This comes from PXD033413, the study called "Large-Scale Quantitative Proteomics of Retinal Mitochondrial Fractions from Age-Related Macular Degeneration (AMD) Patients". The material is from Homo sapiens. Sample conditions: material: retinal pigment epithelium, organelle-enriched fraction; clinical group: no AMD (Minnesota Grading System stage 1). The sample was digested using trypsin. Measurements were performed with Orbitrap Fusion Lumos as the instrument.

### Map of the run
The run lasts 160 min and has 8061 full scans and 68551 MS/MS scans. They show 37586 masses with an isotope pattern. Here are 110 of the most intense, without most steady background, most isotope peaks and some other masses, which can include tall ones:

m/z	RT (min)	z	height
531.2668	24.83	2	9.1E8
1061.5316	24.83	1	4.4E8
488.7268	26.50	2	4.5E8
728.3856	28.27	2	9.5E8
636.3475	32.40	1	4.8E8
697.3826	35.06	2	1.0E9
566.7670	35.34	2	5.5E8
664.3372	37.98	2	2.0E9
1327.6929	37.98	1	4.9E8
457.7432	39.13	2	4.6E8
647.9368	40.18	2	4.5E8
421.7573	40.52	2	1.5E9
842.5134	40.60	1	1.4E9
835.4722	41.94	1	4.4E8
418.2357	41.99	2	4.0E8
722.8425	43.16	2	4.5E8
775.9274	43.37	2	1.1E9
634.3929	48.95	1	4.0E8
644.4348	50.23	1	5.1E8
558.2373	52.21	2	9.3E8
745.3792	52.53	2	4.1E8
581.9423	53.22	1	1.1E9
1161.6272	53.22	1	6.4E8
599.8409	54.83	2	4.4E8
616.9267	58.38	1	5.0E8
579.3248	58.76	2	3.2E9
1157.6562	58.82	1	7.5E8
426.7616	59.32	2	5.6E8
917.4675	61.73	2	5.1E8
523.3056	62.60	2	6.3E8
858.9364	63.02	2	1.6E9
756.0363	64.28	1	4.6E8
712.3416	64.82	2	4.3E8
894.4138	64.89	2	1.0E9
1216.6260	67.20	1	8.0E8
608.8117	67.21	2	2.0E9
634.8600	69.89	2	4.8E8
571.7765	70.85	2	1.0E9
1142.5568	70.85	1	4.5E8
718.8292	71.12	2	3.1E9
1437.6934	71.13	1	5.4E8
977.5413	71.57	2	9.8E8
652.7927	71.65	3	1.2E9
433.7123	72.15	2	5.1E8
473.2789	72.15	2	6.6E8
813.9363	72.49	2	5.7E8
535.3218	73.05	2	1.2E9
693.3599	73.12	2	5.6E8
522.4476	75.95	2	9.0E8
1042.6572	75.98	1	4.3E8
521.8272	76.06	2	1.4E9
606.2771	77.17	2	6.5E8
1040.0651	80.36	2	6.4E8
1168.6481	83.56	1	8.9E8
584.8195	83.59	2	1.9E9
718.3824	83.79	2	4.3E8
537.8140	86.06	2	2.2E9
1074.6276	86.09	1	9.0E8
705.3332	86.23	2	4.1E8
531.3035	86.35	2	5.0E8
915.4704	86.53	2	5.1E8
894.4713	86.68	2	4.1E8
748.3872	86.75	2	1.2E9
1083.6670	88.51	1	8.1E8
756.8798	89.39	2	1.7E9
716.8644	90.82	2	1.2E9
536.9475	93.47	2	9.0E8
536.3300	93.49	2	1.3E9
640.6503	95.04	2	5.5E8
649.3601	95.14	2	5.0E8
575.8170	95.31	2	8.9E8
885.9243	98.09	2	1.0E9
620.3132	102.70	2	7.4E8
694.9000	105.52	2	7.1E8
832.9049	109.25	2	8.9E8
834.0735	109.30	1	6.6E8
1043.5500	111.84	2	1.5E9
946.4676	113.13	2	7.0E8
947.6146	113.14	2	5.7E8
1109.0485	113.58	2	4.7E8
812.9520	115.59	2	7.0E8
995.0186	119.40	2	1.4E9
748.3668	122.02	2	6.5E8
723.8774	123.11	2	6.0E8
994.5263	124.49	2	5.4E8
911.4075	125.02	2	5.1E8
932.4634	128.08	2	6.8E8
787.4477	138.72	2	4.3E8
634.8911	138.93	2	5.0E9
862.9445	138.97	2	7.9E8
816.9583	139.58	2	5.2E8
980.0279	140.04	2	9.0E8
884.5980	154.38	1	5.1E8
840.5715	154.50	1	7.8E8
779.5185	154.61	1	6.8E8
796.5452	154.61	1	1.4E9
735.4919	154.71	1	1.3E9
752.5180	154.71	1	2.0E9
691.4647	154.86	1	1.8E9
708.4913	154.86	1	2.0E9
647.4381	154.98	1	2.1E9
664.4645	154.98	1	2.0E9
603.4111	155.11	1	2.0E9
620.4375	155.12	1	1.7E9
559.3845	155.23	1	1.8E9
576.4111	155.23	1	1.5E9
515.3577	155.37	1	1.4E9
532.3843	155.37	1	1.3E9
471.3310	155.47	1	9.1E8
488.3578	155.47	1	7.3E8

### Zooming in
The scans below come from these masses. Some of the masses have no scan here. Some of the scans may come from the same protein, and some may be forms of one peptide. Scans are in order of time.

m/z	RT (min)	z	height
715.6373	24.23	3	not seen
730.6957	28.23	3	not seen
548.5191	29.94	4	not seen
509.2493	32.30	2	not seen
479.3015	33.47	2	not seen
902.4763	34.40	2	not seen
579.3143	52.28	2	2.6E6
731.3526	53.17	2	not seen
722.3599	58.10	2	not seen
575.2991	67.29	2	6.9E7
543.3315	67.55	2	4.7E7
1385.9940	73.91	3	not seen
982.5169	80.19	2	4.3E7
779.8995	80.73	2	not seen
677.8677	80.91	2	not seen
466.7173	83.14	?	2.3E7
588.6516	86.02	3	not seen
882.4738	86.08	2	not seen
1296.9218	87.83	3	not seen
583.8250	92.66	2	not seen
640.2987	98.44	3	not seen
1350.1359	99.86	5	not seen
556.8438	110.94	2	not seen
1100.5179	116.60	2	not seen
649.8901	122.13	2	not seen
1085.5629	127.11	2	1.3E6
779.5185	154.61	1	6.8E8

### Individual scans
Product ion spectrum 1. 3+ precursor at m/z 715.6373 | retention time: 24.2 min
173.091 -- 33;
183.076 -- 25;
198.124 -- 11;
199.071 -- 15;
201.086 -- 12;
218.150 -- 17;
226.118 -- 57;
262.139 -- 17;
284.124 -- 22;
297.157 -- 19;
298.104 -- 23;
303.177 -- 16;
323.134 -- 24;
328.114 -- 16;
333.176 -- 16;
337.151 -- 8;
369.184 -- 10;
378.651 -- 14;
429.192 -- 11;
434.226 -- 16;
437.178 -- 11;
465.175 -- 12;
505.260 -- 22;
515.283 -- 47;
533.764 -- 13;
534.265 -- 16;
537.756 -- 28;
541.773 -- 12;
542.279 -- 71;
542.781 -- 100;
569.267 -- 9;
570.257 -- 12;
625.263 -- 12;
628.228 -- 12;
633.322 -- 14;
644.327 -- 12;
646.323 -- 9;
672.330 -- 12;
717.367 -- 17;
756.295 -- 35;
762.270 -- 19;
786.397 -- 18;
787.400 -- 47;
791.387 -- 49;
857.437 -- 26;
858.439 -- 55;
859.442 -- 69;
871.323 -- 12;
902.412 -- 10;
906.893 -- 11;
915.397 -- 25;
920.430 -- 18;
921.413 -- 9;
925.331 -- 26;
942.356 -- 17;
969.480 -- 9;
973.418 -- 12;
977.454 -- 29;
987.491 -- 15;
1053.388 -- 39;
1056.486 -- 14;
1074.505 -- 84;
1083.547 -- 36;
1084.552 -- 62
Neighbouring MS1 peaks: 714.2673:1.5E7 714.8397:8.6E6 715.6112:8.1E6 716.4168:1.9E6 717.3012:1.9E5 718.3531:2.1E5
Best match: EADPDDHYQPGEGTQATADK, confident
Matched peaks: 262.14: y2; 333.18: y3; 434.23: y4; 505.26: y5; 633.32: y6; 791.39: y8; 920.43: y9; 977.45: y10; 1074.51: y11; 537.76: y11^2+; 915.40: y17^2+; 201.09: b2; 902.41: y9-H2O; 1056.49: y11-H2O; 906.89: y17-NH3^2+; 183.08: b2-H2O; 298.10: b3-H2O; 762.27: b7-H2O; 925.33: b8-H2O; 1053.39: b9-H2O; 173.09: a2; 284.12: internal-ADP; 328.11: internal-DPD; 465.18: internal-PDDH; 756.30: internal-PDDHYQ
Probably mixed in: ESEPQAAAEPAEAK, charge 2, m/z 714.33; its peaks: 218.15: y2; 515.28: y5; 644.33: y6; 786.40: y8; 857.44: y9

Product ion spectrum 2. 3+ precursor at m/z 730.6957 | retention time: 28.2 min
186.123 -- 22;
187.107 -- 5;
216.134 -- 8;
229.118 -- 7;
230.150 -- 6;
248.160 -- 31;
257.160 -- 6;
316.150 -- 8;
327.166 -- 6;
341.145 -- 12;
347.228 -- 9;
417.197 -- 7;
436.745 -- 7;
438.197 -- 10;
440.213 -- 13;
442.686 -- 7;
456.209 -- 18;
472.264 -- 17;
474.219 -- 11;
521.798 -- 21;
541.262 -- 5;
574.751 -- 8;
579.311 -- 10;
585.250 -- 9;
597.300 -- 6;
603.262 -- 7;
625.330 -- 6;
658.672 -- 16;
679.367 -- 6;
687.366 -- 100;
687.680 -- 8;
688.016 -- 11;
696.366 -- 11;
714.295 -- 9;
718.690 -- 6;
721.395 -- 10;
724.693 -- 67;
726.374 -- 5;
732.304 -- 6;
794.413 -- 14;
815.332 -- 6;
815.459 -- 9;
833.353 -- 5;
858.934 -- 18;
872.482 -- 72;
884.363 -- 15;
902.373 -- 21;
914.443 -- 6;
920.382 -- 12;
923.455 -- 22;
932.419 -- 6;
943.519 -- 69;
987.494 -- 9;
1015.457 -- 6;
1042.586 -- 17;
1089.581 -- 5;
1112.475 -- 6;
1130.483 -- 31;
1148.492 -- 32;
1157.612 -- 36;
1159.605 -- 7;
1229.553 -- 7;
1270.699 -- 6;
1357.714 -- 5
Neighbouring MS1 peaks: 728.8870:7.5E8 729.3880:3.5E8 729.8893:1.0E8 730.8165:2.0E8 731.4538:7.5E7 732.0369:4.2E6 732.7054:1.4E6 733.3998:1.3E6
Best match: ESKEEETSIDVAGKPNEVTK, confident
Matched peaks: 248.16: y2; 347.23: y3; 687.37: y6; 815.46: y7; 872.48: y8; 436.75: y8^2+; 943.52: y9; 472.26: y9^2+; 1042.59: y10; 521.80: y10^2+; 1157.61: y11; 579.31: y11^2+; 1270.70: y12; 679.37: y13^2+; 794.41: y15^2+; 858.93: y16^2+; 923.46: y17^2+; 658.67: y18^3+; 687.68: y19^3+; 474.22: b4; 603.26: b5; 732.30: b6; 833.35: b7; 920.38: b8; 1148.49: b10; 574.75: b10^2+; 230.15: y2-H2O; 914.44: y17-H2O^2+; 327.17: b3-H2O; 456.21: b4-H2O; 585.25: b5-H2O; 714.30: b6-H2O; 815.33: b7-H2O; 902.37: b8-H2O; 1015.46: b9-H2O; 1130.48: b10-H2O; 1229.55: b11-H2O; 724.69: prec-H2O^3+; 186.12: internal-GK; 216.13: internal-SK; 229.12: internal-ID; 257.16: internal-AGK; 316.15: internal-SID; 341.15: internal-PNE; 417.20: internal-TSID; 440.21: internal-PNEV; 541.26: internal-PNEVT; 688.02: y19^3+ 13C

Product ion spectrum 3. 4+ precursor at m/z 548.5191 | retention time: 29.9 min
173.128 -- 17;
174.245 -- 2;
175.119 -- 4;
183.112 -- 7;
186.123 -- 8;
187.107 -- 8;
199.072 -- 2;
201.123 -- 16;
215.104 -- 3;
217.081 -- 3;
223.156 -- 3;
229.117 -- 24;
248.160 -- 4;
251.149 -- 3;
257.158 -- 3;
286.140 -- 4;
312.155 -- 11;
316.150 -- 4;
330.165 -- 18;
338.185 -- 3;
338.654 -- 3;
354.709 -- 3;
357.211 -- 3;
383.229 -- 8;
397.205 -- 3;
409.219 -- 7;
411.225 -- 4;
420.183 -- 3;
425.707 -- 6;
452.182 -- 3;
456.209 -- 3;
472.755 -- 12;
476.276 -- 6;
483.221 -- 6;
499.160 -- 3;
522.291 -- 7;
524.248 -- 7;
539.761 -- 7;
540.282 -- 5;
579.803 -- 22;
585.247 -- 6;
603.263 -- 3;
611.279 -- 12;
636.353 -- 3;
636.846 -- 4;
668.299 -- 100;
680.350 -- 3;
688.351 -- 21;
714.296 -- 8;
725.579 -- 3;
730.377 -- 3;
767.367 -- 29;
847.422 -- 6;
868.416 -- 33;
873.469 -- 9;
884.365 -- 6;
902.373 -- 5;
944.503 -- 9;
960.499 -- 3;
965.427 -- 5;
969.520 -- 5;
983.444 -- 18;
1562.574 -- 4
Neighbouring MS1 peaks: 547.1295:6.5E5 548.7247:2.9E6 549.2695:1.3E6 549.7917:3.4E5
Relative to scan 2, the neutral mass is about 0.98 Da heavier. Shared peaks include that scan's b5 and y2. Shifted by that mass, divided by the ion's charge: that scan's y6 to 688.35, y8 to 873.47, y9 to 944.50, y9^2+ to 472.76, y10^2+ to 522.29.
Best match: ESKEEETSIDVAGKPN(deam)EVTK, fairly confident
Matched peaks: 248.16: y2; 476.28: y4; 688.35: y6; 873.47: y8; 944.50: y9; 472.76: y9^2+; 522.29: y10^2+; 579.80: y11^2+; 636.35: y12^2+; 730.38: y14^2+; 217.08: b2; 603.26: b5; 199.07: b2-H2O; 456.21: b4-H2O; 585.25: b5-H2O; 714.30: b6-H2O; 902.37: b8-H2O; 452.18: b8-NH3^2+; 286.14: internal-DVA; 312.16: internal-EVT-H2O; 316.15: internal-SID; 330.17: internal-EVT

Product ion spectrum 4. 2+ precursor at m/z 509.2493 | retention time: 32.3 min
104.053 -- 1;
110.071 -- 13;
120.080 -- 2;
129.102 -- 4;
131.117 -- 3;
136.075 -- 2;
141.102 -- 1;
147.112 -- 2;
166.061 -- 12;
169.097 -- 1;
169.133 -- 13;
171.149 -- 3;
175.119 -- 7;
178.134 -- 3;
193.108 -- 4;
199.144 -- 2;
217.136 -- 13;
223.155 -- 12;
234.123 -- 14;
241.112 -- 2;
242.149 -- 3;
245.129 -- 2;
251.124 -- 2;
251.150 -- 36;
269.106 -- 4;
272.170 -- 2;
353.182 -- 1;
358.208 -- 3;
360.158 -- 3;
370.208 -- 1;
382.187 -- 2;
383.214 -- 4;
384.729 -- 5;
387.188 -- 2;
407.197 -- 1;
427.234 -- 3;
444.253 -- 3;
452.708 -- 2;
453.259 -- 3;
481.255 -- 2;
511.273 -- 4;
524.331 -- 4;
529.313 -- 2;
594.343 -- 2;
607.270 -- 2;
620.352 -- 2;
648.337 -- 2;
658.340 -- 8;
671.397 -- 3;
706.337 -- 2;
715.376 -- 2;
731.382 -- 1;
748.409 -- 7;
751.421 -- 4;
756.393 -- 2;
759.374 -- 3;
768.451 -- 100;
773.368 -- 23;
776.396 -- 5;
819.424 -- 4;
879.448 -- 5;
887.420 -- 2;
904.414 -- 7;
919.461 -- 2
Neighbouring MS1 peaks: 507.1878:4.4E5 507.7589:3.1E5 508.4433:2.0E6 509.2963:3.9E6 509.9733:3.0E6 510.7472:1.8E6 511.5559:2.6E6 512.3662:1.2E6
Best match: LMDFQAHR, confident
Matched peaks: 175.12: y1; 383.21: y3; 511.27: y4; 658.34: y5; 773.37: y6; 387.19: y6^2+; 904.41: y7; 452.71: y7^2+; 245.13: b2; 360.16: b3; 217.14: a2; 104.05: Imm-M; 110.07: Imm-H; 120.08: Imm-F

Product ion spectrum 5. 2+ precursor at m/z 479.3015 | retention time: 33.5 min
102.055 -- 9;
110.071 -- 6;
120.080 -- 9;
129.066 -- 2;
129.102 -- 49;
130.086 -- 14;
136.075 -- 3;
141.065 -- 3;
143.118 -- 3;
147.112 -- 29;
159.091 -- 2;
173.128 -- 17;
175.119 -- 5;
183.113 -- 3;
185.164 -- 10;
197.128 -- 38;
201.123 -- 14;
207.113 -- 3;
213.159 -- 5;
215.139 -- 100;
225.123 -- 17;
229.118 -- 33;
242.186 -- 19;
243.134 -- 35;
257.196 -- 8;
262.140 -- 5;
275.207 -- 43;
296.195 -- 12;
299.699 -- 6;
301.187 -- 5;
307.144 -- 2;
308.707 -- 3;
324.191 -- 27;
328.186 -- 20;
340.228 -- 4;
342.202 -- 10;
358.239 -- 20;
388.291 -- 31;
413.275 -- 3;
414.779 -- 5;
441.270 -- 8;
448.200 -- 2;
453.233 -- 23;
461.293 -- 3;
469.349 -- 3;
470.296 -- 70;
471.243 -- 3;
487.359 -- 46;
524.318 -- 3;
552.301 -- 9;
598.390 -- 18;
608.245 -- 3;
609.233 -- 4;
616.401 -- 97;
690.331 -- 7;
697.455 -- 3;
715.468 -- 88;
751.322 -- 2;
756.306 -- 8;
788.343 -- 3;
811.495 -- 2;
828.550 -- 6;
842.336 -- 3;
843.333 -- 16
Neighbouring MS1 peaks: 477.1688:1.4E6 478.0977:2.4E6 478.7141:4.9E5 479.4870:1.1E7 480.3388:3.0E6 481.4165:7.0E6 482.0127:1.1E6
Best match: ELVEVIKK, confident
Matched peaks: 147.11: y1; 275.21: y2; 388.29: y3; 487.36: y4; 616.40: y5; 308.71: y5^2+; 715.47: y6; 358.24: y6^2+; 828.55: y7; 414.78: y7^2+; 243.13: b2; 342.20: b3; 471.24: b4; 811.50: b7; 129.10: y1-H2O; 130.09: y1-NH3; 257.20: y2-H2O; 469.35: y4-H2O; 598.39: y5-H2O; 299.70: y5-H2O^2+; 697.46: y6-H2O; 225.12: b2-H2O; 324.19: b3-H2O; 453.23: b4-H2O; 552.30: b5-H2O; 102.06: a1; 215.14: a2; 470.30: prec-H2O^2+; 185.16: internal-LV-CO; 201.12: internal-VE-CO; 213.16: internal-LV; 229.12: internal-VE; 242.19: internal-IK; 328.19: internal-VEV; 441.27: internal-LVEV

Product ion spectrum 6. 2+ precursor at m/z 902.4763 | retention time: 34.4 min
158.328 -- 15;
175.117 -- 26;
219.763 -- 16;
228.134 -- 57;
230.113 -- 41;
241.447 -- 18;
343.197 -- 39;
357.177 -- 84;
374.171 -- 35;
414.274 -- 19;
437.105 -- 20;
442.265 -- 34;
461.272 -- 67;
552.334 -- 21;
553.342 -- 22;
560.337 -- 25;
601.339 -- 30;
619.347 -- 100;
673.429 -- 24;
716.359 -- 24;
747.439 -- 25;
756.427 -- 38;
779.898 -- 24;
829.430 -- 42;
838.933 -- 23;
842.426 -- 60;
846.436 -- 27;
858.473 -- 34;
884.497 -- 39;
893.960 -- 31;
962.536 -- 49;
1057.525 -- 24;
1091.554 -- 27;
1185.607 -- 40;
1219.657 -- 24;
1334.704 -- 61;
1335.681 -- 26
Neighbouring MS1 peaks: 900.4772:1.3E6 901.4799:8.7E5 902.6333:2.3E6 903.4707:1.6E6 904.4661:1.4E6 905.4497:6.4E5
Best match: LNEIDKESQKPFEVK, confident
Matched peaks: 619.35: y5; 747.44: y6; 962.54: y8; 1091.55: y9; 1219.66: y10; 1334.70: y11; 228.13: b2; 357.18: b3; 842.43: b7; 1057.53: b9; 1185.61: b10; 779.90: b13^2+; 829.43: b14^2+; 601.34: y5-H2O; 858.47: y7-NH3; 893.96: prec-NH3^2+; 374.17: internal-PFE

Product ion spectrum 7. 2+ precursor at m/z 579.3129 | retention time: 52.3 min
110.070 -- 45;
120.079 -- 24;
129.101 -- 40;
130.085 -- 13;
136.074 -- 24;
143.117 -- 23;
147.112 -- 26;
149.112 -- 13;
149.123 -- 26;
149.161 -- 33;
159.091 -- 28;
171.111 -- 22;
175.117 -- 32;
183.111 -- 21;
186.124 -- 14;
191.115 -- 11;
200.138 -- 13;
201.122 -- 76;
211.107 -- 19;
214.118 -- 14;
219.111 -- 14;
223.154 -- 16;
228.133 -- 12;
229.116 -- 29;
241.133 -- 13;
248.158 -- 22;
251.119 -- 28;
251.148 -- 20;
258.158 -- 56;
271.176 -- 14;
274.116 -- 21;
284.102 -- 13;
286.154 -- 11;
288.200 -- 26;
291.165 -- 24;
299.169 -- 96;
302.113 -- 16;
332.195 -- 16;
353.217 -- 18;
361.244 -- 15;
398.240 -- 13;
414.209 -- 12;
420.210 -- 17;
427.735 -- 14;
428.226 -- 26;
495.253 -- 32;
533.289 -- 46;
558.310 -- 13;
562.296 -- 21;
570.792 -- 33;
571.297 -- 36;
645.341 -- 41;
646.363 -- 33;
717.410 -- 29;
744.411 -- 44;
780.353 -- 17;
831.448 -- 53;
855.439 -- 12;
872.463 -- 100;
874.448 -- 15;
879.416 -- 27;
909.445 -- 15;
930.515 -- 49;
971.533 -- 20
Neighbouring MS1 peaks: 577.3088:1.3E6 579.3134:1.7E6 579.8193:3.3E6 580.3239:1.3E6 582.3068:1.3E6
Best match: WVQVSHVFR, confident
Matched peaks: 175.12: y1; 558.31: y4; 645.34: y5; 744.41: y6; 872.46: y7; 971.53: y8; 286.15: b2; 414.21: b3; 855.44: y7-NH3; 427.74: y7-H2O^2+; 428.23: y7-NH3^2+; 258.16: a2; 570.79: prec-NH3^2+; 110.07: Imm-H; 120.08: Imm-F; 159.09: Imm-W; 571.30: prec-NH3^2+ 13C

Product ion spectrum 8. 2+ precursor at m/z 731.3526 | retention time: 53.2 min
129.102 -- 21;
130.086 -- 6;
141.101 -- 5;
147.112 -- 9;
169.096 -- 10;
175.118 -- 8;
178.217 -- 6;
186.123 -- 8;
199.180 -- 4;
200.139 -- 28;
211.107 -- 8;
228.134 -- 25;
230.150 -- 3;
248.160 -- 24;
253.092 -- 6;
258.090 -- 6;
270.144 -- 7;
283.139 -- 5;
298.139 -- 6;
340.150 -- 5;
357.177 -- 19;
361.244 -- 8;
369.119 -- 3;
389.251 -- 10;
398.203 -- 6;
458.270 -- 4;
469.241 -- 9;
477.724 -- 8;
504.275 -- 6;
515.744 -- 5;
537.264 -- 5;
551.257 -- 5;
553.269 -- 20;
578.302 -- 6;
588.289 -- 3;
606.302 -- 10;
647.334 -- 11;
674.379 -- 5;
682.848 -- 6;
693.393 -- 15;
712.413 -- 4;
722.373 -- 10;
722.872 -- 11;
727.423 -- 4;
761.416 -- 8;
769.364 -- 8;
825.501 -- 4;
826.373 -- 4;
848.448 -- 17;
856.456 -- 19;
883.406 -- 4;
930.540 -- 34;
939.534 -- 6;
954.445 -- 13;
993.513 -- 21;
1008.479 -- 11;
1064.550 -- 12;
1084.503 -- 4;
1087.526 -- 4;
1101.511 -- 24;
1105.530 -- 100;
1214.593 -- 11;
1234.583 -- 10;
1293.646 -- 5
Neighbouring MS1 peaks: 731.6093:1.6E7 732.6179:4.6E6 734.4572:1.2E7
Best match: NLEPC(cam)SSAVDTLR, confident
Matched peaks: 175.12: y1; 389.25: y3; 504.28: y4; 674.38: y6; 761.42: y7; 848.45: y8; 1008.48: y9; 1105.53: y10; 553.27: y10^2+; 1234.58: y11; 228.13: b2; 357.18: b3; 1087.53: y10-H2O; 211.11: b2-NH3; 340.15: b3-NH3; 200.14: a2

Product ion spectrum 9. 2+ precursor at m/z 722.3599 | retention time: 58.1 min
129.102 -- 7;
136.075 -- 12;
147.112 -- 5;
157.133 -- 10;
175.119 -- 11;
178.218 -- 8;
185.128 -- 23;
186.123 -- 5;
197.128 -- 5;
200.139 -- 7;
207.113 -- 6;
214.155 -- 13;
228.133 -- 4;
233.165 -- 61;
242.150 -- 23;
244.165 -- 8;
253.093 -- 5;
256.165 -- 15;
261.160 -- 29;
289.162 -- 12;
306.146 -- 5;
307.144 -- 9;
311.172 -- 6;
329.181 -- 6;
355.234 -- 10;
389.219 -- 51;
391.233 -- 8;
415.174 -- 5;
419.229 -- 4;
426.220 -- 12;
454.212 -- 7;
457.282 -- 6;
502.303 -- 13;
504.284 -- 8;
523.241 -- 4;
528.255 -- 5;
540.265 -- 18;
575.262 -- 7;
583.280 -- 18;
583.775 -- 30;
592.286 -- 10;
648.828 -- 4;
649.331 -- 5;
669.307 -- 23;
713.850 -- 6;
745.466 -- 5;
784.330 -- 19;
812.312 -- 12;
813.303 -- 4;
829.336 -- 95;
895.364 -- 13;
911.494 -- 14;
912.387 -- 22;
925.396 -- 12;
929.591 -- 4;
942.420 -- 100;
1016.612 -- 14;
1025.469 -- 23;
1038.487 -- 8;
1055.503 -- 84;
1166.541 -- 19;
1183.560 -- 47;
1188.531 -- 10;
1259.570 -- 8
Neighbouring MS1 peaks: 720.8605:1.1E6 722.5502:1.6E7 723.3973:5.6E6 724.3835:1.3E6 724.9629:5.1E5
Best match: FLQLLC(cam)ENHNR, confident
Matched peaks: 175.12: y1; 289.16: y2; 426.22: y3; 540.27: y4; 669.31: y5; 829.34: y6; 415.17: y6^2+; 942.42: y7; 1055.50: y8; 528.26: y8^2+; 1183.56: y9; 592.29: y9^2+; 648.83: y10^2+; 261.16: b2; 389.22: b3; 502.30: b4; 523.24: y4-NH3; 812.31: y6-NH3; 925.40: y7-NH3; 1038.49: y8-NH3; 1166.54: y9-NH3; 583.28: y9-H2O^2+; 583.78: y9-NH3^2+; 233.17: a2; 713.85: prec-NH3^2+; 214.16: internal-LQ-CO; 242.15: internal-LQ; 355.23: internal-LQL; 649.33: y10^2+ 13C
Probably mixed in: IAAYLQSDQFC(cam)K, charge 2, m/z 722.35; its peaks: 147.11: y1; 185.13: b2; 256.17: b3; 307.14: y2; 419.23: b4; 454.21: y3; 784.33: y6; 912.39: y7; 1025.47: y8; 1188.53: y9; 1259.57: y10

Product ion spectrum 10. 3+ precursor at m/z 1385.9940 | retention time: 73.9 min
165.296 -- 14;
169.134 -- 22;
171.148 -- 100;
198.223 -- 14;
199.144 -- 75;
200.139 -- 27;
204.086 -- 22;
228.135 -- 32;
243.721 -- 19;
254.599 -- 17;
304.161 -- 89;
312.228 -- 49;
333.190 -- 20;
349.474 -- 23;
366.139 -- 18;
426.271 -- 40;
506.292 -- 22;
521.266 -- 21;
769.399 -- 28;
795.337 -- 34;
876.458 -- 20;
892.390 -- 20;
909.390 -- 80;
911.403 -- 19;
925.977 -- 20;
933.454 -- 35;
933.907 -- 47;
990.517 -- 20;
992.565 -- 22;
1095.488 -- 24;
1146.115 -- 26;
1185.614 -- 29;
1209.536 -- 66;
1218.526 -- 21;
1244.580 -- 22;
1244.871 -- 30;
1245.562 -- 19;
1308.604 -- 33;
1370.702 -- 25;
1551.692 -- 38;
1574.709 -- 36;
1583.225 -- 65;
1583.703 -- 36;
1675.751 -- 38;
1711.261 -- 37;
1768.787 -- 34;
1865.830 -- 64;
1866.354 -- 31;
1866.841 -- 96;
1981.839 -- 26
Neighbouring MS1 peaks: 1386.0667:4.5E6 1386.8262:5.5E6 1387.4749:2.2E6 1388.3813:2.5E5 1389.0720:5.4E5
Best match: VVLNPVNAGQPLHASSHQLVDNPGC(cam)NEVNSVNC(cam)NTSWK, fairly confident
Matched peaks: 333.19: y2; 521.27: y4; 795.34: y6; 909.39: y7; 1095.49: y9; 1209.54: y10; 1308.60: y11; 1551.69: y13; 1865.83: y34^2+; 199.14: b2; 312.23: b3; 426.27: b4; 992.57: b10; 1146.12: b22^2+; 506.29: b5-NH3; 1185.61: b23-H2O^2+; 171.15: a2; 200.14: internal-LN-CO; 228.14: internal-LN

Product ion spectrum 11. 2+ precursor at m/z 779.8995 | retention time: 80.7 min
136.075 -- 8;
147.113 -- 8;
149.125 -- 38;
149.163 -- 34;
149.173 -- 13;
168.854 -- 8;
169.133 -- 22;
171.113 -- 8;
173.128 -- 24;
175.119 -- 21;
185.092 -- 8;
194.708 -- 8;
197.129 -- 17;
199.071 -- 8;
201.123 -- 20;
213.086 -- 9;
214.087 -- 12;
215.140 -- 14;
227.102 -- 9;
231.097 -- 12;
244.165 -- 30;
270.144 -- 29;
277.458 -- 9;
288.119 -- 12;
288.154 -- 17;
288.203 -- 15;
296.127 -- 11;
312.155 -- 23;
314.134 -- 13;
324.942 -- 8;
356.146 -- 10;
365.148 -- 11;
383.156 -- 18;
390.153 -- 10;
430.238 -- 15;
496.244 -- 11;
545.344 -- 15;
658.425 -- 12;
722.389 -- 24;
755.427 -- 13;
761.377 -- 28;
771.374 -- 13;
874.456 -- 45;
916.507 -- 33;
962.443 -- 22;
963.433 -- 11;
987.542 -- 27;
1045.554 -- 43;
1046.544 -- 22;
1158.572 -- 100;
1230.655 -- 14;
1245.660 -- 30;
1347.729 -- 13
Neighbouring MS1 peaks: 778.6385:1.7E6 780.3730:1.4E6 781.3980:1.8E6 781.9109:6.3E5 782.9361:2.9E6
Best match: DPTSLEEEIKEIR, confident
Matched peaks: 175.12: y1; 288.20: y2; 545.34: y4; 658.43: y5; 916.51: y7; 1045.55: y8; 1245.66: y10; 722.39: y12^2+; 213.09: b2; 314.13: b3; 296.13: b3-H2O; 383.16: b4-H2O; 496.24: b5-H2O; 185.09: a2

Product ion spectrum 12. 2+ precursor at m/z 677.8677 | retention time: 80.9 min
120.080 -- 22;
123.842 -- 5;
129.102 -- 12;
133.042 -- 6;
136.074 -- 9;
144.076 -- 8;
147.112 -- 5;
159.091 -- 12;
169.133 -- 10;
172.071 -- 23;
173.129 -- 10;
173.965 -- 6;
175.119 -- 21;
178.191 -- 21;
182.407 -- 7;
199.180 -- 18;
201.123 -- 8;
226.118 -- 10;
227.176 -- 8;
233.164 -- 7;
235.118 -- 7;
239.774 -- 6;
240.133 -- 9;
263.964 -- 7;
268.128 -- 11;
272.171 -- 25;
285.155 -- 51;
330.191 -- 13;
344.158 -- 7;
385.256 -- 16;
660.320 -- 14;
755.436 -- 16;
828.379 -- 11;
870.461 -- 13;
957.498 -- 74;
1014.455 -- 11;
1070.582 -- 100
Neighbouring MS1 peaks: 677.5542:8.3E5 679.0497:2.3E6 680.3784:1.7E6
Best match: NGIISDQELLPR, confident
Matched peaks: 175.12: y1; 272.17: y2; 385.26: y3; 755.44: y6; 870.46: y7; 957.50: y8; 1070.58: y9; 172.07: b2; 285.16: b3; 268.13: b3-NH3; 144.08: a2; 173.13: internal-IS-CO; 199.18: internal-II-CO; 201.12: internal-IS; 227.18: internal-II

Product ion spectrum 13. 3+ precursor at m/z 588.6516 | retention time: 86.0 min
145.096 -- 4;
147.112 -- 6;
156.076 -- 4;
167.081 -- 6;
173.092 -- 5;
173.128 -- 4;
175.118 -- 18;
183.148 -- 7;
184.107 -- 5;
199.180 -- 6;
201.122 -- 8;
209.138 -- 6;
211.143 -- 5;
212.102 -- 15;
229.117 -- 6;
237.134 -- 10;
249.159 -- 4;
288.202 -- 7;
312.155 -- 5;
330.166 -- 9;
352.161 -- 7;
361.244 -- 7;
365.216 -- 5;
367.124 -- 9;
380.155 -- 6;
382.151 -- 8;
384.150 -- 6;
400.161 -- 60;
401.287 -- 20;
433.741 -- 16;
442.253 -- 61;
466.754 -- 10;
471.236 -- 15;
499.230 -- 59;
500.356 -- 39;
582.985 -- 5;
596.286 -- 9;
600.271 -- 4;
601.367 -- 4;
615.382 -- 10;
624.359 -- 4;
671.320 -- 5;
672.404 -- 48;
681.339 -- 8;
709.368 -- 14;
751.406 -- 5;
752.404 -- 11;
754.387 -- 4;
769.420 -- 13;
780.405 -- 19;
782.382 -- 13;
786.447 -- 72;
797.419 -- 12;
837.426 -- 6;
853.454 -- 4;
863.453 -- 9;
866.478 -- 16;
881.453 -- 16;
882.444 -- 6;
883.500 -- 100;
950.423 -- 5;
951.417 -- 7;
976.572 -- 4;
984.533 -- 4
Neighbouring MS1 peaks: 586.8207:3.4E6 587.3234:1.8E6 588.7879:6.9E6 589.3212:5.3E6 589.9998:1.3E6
Best match: FDHVPLATPNGDVLIR, confident
Matched peaks: 175.12: y1; 288.20: y2; 401.29: y3; 500.36: y4; 615.38: y5; 672.40: y6; 786.45: y7; 883.50: y8; 442.25: y8^2+; 400.16: b3; 499.23: b4; 596.29: b5; 709.37: b6; 780.41: b7; 881.45: b8; 769.42: y7-NH3; 866.48: y8-NH3; 433.74: y8-NH3^2+; 624.36: y12-H2O^2+; 382.15: b3-H2O; 471.24: a4; 752.40: a7; 853.45: a8; 145.10: internal-AT-CO; 173.09: internal-AT; 183.15: internal-PL-CO; 184.11: internal-PN-CO; 209.14: internal-HV-CO; 211.14: internal-PL; 212.10: internal-PN; 237.13: internal-HV; 352.16: internal-DHV; 384.15: internal-PNGD

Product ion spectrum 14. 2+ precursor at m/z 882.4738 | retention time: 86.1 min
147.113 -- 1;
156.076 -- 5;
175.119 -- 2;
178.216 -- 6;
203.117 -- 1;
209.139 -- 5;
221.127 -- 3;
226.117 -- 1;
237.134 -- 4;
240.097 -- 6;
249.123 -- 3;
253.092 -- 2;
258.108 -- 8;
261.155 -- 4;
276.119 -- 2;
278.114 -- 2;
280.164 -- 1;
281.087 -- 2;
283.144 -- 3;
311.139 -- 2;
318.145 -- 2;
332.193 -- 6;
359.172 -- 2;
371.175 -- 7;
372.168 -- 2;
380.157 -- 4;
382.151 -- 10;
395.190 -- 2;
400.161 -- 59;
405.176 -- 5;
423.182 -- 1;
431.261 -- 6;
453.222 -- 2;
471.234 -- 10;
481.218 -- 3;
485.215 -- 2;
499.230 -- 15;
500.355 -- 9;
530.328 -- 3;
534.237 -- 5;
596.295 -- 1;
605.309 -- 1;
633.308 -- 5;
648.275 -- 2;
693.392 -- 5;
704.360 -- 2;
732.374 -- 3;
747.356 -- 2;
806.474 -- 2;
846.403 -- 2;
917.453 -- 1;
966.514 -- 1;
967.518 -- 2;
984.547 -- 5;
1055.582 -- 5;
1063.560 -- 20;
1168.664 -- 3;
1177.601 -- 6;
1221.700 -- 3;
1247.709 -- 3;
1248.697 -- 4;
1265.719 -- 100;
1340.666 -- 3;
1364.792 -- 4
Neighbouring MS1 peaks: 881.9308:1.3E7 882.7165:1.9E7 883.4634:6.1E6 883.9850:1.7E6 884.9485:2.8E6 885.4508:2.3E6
Same neutral mass as scan 13, at another charge and at about the same time. Shared peaks include that scan's b3, b4, y1 and y4.
Best match: FDHVPLATPNGDVLIR, fairly confident
Matched peaks: 175.12: y1; 500.36: y4; 984.55: y9; 1055.58: y10; 1168.66: y11; 1265.72: y12; 1364.79: y13; 400.16: b3; 499.23: b4; 967.52: y9-NH3; 1247.71: y12-H2O; 1248.70: y12-NH3; 382.15: b3-H2O; 481.22: b4-H2O; 372.17: a3; 471.23: a4; 209.14: internal-HV-CO; 237.13: internal-HV; 253.09: internal-DH

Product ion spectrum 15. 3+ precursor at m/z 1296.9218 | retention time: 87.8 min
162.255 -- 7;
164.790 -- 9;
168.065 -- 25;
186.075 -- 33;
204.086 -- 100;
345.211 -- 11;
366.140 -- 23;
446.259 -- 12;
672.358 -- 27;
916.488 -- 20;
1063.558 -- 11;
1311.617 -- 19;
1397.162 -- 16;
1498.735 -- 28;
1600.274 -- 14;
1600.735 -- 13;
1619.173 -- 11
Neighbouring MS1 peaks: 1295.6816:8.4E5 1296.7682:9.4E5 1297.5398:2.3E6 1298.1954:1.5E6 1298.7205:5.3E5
Best match: VFKPPSSTEALN(HexNAc3Hex3)DSQEFPFPETPTK, fairly confident
Matched peaks: 345.21: y3; 446.26: y4; 672.36: y6; 916.49: y8; 1063.56: y9; 168.07: HexNAc-2H2O; 186.08: HexNAc-H2O; 204.09: HexNAc; 366.14: HexHexNAc; 1397.16: Y0^2+; 1498.74: Y1^2+; 1600.27: Y2^2+

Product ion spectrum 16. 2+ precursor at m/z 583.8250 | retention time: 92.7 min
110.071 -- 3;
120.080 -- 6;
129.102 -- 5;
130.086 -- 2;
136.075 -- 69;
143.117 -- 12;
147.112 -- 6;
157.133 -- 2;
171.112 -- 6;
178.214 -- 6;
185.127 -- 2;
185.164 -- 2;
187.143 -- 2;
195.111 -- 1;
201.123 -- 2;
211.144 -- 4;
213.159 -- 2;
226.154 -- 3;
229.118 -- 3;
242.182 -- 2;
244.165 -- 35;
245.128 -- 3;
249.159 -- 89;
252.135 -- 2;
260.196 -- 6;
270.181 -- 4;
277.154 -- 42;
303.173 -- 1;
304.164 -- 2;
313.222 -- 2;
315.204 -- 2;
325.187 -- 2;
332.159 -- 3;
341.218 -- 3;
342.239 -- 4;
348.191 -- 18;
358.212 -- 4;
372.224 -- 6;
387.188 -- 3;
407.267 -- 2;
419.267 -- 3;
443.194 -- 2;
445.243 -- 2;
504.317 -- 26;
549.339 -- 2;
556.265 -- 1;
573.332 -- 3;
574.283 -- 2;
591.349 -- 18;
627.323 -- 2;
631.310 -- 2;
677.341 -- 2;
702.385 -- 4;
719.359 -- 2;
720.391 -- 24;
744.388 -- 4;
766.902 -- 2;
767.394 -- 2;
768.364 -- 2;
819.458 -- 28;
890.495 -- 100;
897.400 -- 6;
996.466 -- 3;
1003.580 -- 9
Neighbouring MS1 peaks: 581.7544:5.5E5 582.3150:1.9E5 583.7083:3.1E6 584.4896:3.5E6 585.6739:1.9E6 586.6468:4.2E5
Best match: YLAVESPFLK, confident
Matched peaks: 147.11: y1; 260.20: y2; 407.27: y3; 504.32: y4; 591.35: y5; 720.39: y6; 819.46: y7; 890.50: y8; 1003.58: y9; 277.15: b2; 348.19: b3; 129.10: y1-H2O; 130.09: y1-NH3; 573.33: y5-H2O; 702.39: y6-H2O; 249.16: a2; 143.12: internal-AV-CO; 157.13: internal-LA-CO; 171.11: internal-AV; 185.13: internal-LA; 201.12: internal-VE-CO; 229.12: internal-VE; 245.13: internal-PF; 332.16: internal-SPF; 358.21: internal-PFL; 387.19: internal-AVES; 445.24: internal-SPFL; 120.08: Imm-F; 136.08: Imm-Y

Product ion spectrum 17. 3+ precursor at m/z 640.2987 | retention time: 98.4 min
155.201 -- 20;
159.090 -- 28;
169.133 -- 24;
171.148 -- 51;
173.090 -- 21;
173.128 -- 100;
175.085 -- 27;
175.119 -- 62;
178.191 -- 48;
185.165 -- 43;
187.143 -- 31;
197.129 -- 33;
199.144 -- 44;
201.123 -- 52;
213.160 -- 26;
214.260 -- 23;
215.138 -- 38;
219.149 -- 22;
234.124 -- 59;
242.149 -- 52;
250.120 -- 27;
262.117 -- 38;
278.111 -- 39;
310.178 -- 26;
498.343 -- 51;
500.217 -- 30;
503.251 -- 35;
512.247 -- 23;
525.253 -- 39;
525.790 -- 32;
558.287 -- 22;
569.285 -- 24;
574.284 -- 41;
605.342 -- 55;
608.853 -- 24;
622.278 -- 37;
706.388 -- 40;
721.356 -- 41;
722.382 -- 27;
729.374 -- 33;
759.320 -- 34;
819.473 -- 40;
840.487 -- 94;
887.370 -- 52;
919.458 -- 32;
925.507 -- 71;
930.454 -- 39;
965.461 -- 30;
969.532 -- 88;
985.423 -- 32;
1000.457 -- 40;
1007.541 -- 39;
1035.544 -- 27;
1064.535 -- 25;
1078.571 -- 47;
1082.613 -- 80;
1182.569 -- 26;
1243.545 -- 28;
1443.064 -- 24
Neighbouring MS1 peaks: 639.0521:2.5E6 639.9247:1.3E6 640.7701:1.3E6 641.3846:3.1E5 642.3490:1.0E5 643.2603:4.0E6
Best match: NFEATLGWLQEHAC(cam)SR, fairly confident
Matched peaks: 175.12: y1; 759.32: y6; 887.37: y7; 1000.46: y8; 1243.55: y10; 622.28: y10^2+; 262.12: b2; 234.12: a2; 159.09: Imm-W

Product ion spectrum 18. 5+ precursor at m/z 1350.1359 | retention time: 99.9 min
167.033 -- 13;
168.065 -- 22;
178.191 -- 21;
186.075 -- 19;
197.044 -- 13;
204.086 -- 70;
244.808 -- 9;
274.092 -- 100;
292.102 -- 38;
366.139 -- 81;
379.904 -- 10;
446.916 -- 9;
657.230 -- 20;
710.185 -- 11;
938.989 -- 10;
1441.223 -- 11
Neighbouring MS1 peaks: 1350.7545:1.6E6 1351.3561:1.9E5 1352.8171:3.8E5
Best match: not identified

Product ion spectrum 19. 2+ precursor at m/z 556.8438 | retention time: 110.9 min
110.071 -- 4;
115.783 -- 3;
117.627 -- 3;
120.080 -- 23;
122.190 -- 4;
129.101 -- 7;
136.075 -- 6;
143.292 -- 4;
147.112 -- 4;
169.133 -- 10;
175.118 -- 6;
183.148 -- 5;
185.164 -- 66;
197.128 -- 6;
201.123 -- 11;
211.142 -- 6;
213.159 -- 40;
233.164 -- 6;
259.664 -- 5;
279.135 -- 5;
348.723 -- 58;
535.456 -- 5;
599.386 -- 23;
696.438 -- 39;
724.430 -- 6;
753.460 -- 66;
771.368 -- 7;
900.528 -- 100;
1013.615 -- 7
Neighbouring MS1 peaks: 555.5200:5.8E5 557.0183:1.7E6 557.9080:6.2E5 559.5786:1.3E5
Best match: VLFGPPLLTR, confident
Matched peaks: 175.12: y1; 599.39: y5; 696.44: y6; 348.72: y6^2+; 753.46: y7; 900.53: y8; 1013.62: y9; 213.16: b2; 185.16: a2; 183.15: internal-PL-CO; 211.14: internal-PL; 120.08: Imm-F

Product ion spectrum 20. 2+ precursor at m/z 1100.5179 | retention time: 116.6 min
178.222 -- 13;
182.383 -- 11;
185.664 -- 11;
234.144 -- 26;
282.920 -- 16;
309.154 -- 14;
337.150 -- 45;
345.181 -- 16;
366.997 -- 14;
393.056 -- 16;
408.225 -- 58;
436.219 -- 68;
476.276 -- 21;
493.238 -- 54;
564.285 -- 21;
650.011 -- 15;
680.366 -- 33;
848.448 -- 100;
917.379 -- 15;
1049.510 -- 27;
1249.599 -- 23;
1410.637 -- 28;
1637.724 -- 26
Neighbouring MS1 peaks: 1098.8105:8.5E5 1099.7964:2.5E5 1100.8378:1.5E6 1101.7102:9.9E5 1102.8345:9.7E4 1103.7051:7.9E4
Best match: (pyro)-QPAGVGAGGLC(cam)AESNPAGFLESK, fairly confident
Matched peaks: 234.14: y2; 476.28: y4; 680.37: y6; 848.45: y8; 1049.51: y10; 1249.60: y12; 337.15: b4; 436.22: b5; 493.24: b6; 564.29: b7; 345.18: y3-H2O; 309.15: a4; 408.23: a5

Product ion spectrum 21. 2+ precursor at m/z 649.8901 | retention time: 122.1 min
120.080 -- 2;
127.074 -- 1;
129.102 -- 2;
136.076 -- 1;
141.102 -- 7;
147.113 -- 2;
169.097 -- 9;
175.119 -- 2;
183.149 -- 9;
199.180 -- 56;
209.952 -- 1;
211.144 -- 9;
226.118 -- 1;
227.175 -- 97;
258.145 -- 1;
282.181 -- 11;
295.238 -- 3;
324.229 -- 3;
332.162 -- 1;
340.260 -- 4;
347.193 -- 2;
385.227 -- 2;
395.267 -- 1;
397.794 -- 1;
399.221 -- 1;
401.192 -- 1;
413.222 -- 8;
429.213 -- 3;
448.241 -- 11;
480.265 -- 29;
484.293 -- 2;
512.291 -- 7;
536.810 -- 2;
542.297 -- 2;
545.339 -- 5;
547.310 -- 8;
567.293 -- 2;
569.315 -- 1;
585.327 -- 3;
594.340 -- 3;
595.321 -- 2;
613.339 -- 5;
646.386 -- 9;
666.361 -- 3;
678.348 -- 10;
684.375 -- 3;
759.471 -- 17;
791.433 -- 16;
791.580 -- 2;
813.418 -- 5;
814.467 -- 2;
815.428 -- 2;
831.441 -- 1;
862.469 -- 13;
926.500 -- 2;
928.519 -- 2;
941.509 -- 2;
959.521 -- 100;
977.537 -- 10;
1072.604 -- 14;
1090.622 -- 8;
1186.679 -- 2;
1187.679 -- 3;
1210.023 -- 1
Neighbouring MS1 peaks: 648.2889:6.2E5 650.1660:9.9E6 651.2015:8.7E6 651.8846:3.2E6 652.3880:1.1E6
Best match: ILIPALMVTAEK, confident
Matched peaks: 147.11: y1; 347.19: y3; 448.24: y4; 547.31: y5; 678.35: y6; 791.43: y7; 862.47: y8; 959.52: y9; 480.27: y9^2+; 1072.60: y10; 536.81: y10^2+; 227.18: b2; 340.26: b3; 129.10: y1-H2O; 258.15: y2-H2O; 941.51: y9-H2O; 199.18: a2; 141.10: internal-PA-CO; 169.10: internal-PA; 183.15: internal-IP-CO; 211.14: internal-IP; 282.18: internal-IPA; 324.23: internal-LIP; 332.16: internal-MVT; 395.27: internal-LIPA; 413.22: internal-PALM; 512.29: internal-PALMV; 613.34: internal-PALMVT

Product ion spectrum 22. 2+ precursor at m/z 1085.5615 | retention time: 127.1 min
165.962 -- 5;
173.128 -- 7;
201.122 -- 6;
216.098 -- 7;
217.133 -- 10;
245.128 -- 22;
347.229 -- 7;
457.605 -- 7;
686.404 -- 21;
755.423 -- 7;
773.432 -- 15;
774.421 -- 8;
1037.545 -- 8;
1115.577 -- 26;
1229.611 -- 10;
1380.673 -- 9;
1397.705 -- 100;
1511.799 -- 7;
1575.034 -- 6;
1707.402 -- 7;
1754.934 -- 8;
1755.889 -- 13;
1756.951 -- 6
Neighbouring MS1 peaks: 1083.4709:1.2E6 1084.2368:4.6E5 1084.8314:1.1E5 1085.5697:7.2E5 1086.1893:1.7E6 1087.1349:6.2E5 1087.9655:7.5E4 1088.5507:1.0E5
Best match: SLNTPFIPANPNMSPLESIK, fairly confident
Matched peaks: 347.23: y3; 686.40: y6; 1115.58: y10; 1229.61: y11; 1754.93: y16; 201.12: b2; 773.43: b7; 1397.71: b13; 755.42: b7-H2O; 1037.55: b10-H2O; 1380.67: b13-NH3; 173.13: a2; 216.10: internal-NT; 217.13: internal-PF-CO; 245.13: internal-PF

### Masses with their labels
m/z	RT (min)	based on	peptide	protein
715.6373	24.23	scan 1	EADPDDHYQPGEGTQATADK	ITPR1
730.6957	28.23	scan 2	ESKEEETSIDVAGKPNEVTK	SLC16A1
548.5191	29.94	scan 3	ESKEEETSIDVAGKPN(deam)EVTK	SLC16A1
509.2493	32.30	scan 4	LMDFQAHR	ARHGAP17
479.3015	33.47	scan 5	ELVEVIKK	ITPR1
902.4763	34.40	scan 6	LNEIDKESQKPFEVK	NDUFV3
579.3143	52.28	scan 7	WVQVSHVFR	NCCRP1
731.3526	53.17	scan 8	NLEPC(cam)SSAVDTLR	MROH1
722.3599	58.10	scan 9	FLQLLC(cam)ENHNR	ITPR1 (or a close relative)
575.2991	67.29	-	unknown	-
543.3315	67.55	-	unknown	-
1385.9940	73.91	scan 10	VVLNPVNAGQPLHASSHQLVDNPGC(cam)NEVNSVNC(cam)NTSWK	ITPR1
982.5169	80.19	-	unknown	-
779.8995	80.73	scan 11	DPTSLEEEIKEIR	GPAT4
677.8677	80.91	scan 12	NGIISDQELLPR	MTMR10
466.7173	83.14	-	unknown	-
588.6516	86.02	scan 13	FDHVPLATPNGDVLIR	ABCD3
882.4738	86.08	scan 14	FDHVPLATPNGDVLIR	ABCD3
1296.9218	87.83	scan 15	VFKPPSSTEALN(HexNAc3Hex3)DSQEFPFPETPTK	TMEM259
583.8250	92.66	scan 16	YLAVESPFLK	CPT1A
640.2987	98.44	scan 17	NFEATLGWLQEHAC(cam)SR	LARS1
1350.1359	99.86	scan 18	unknown	-
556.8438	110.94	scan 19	VLFGPPLLTR	STIM1
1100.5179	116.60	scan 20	(pyro)-QPAGVGAGGLC(cam)AESNPAGFLESK	TCTN3
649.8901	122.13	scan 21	ILIPALMVTAEK	EPHX2
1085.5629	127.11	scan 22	SLNTPFIPANPNMSPLESIK	EPHX2
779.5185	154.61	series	probably an ethoxylated polymer, one of a series with steps of C2H4O	-

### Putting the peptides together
- Scans 1, 5, 9 and 10: 4 peptides of Inositol 1,4,5-trisphosphate-gated calcium channel ITPR1 (ITPR1, Q14643). These scans cover residues 182-219, 1941-1960, 1980-1990 and 2128-2135 of its 2758 residues. 1 of the peptides could also come from a close relative.
- Scans 21 and 22: 2 peptides of Bifunctional epoxide hydrolase 2 (EPHX2, P34913). These scans cover residues 357-376 and 484-495 of its 555 residues.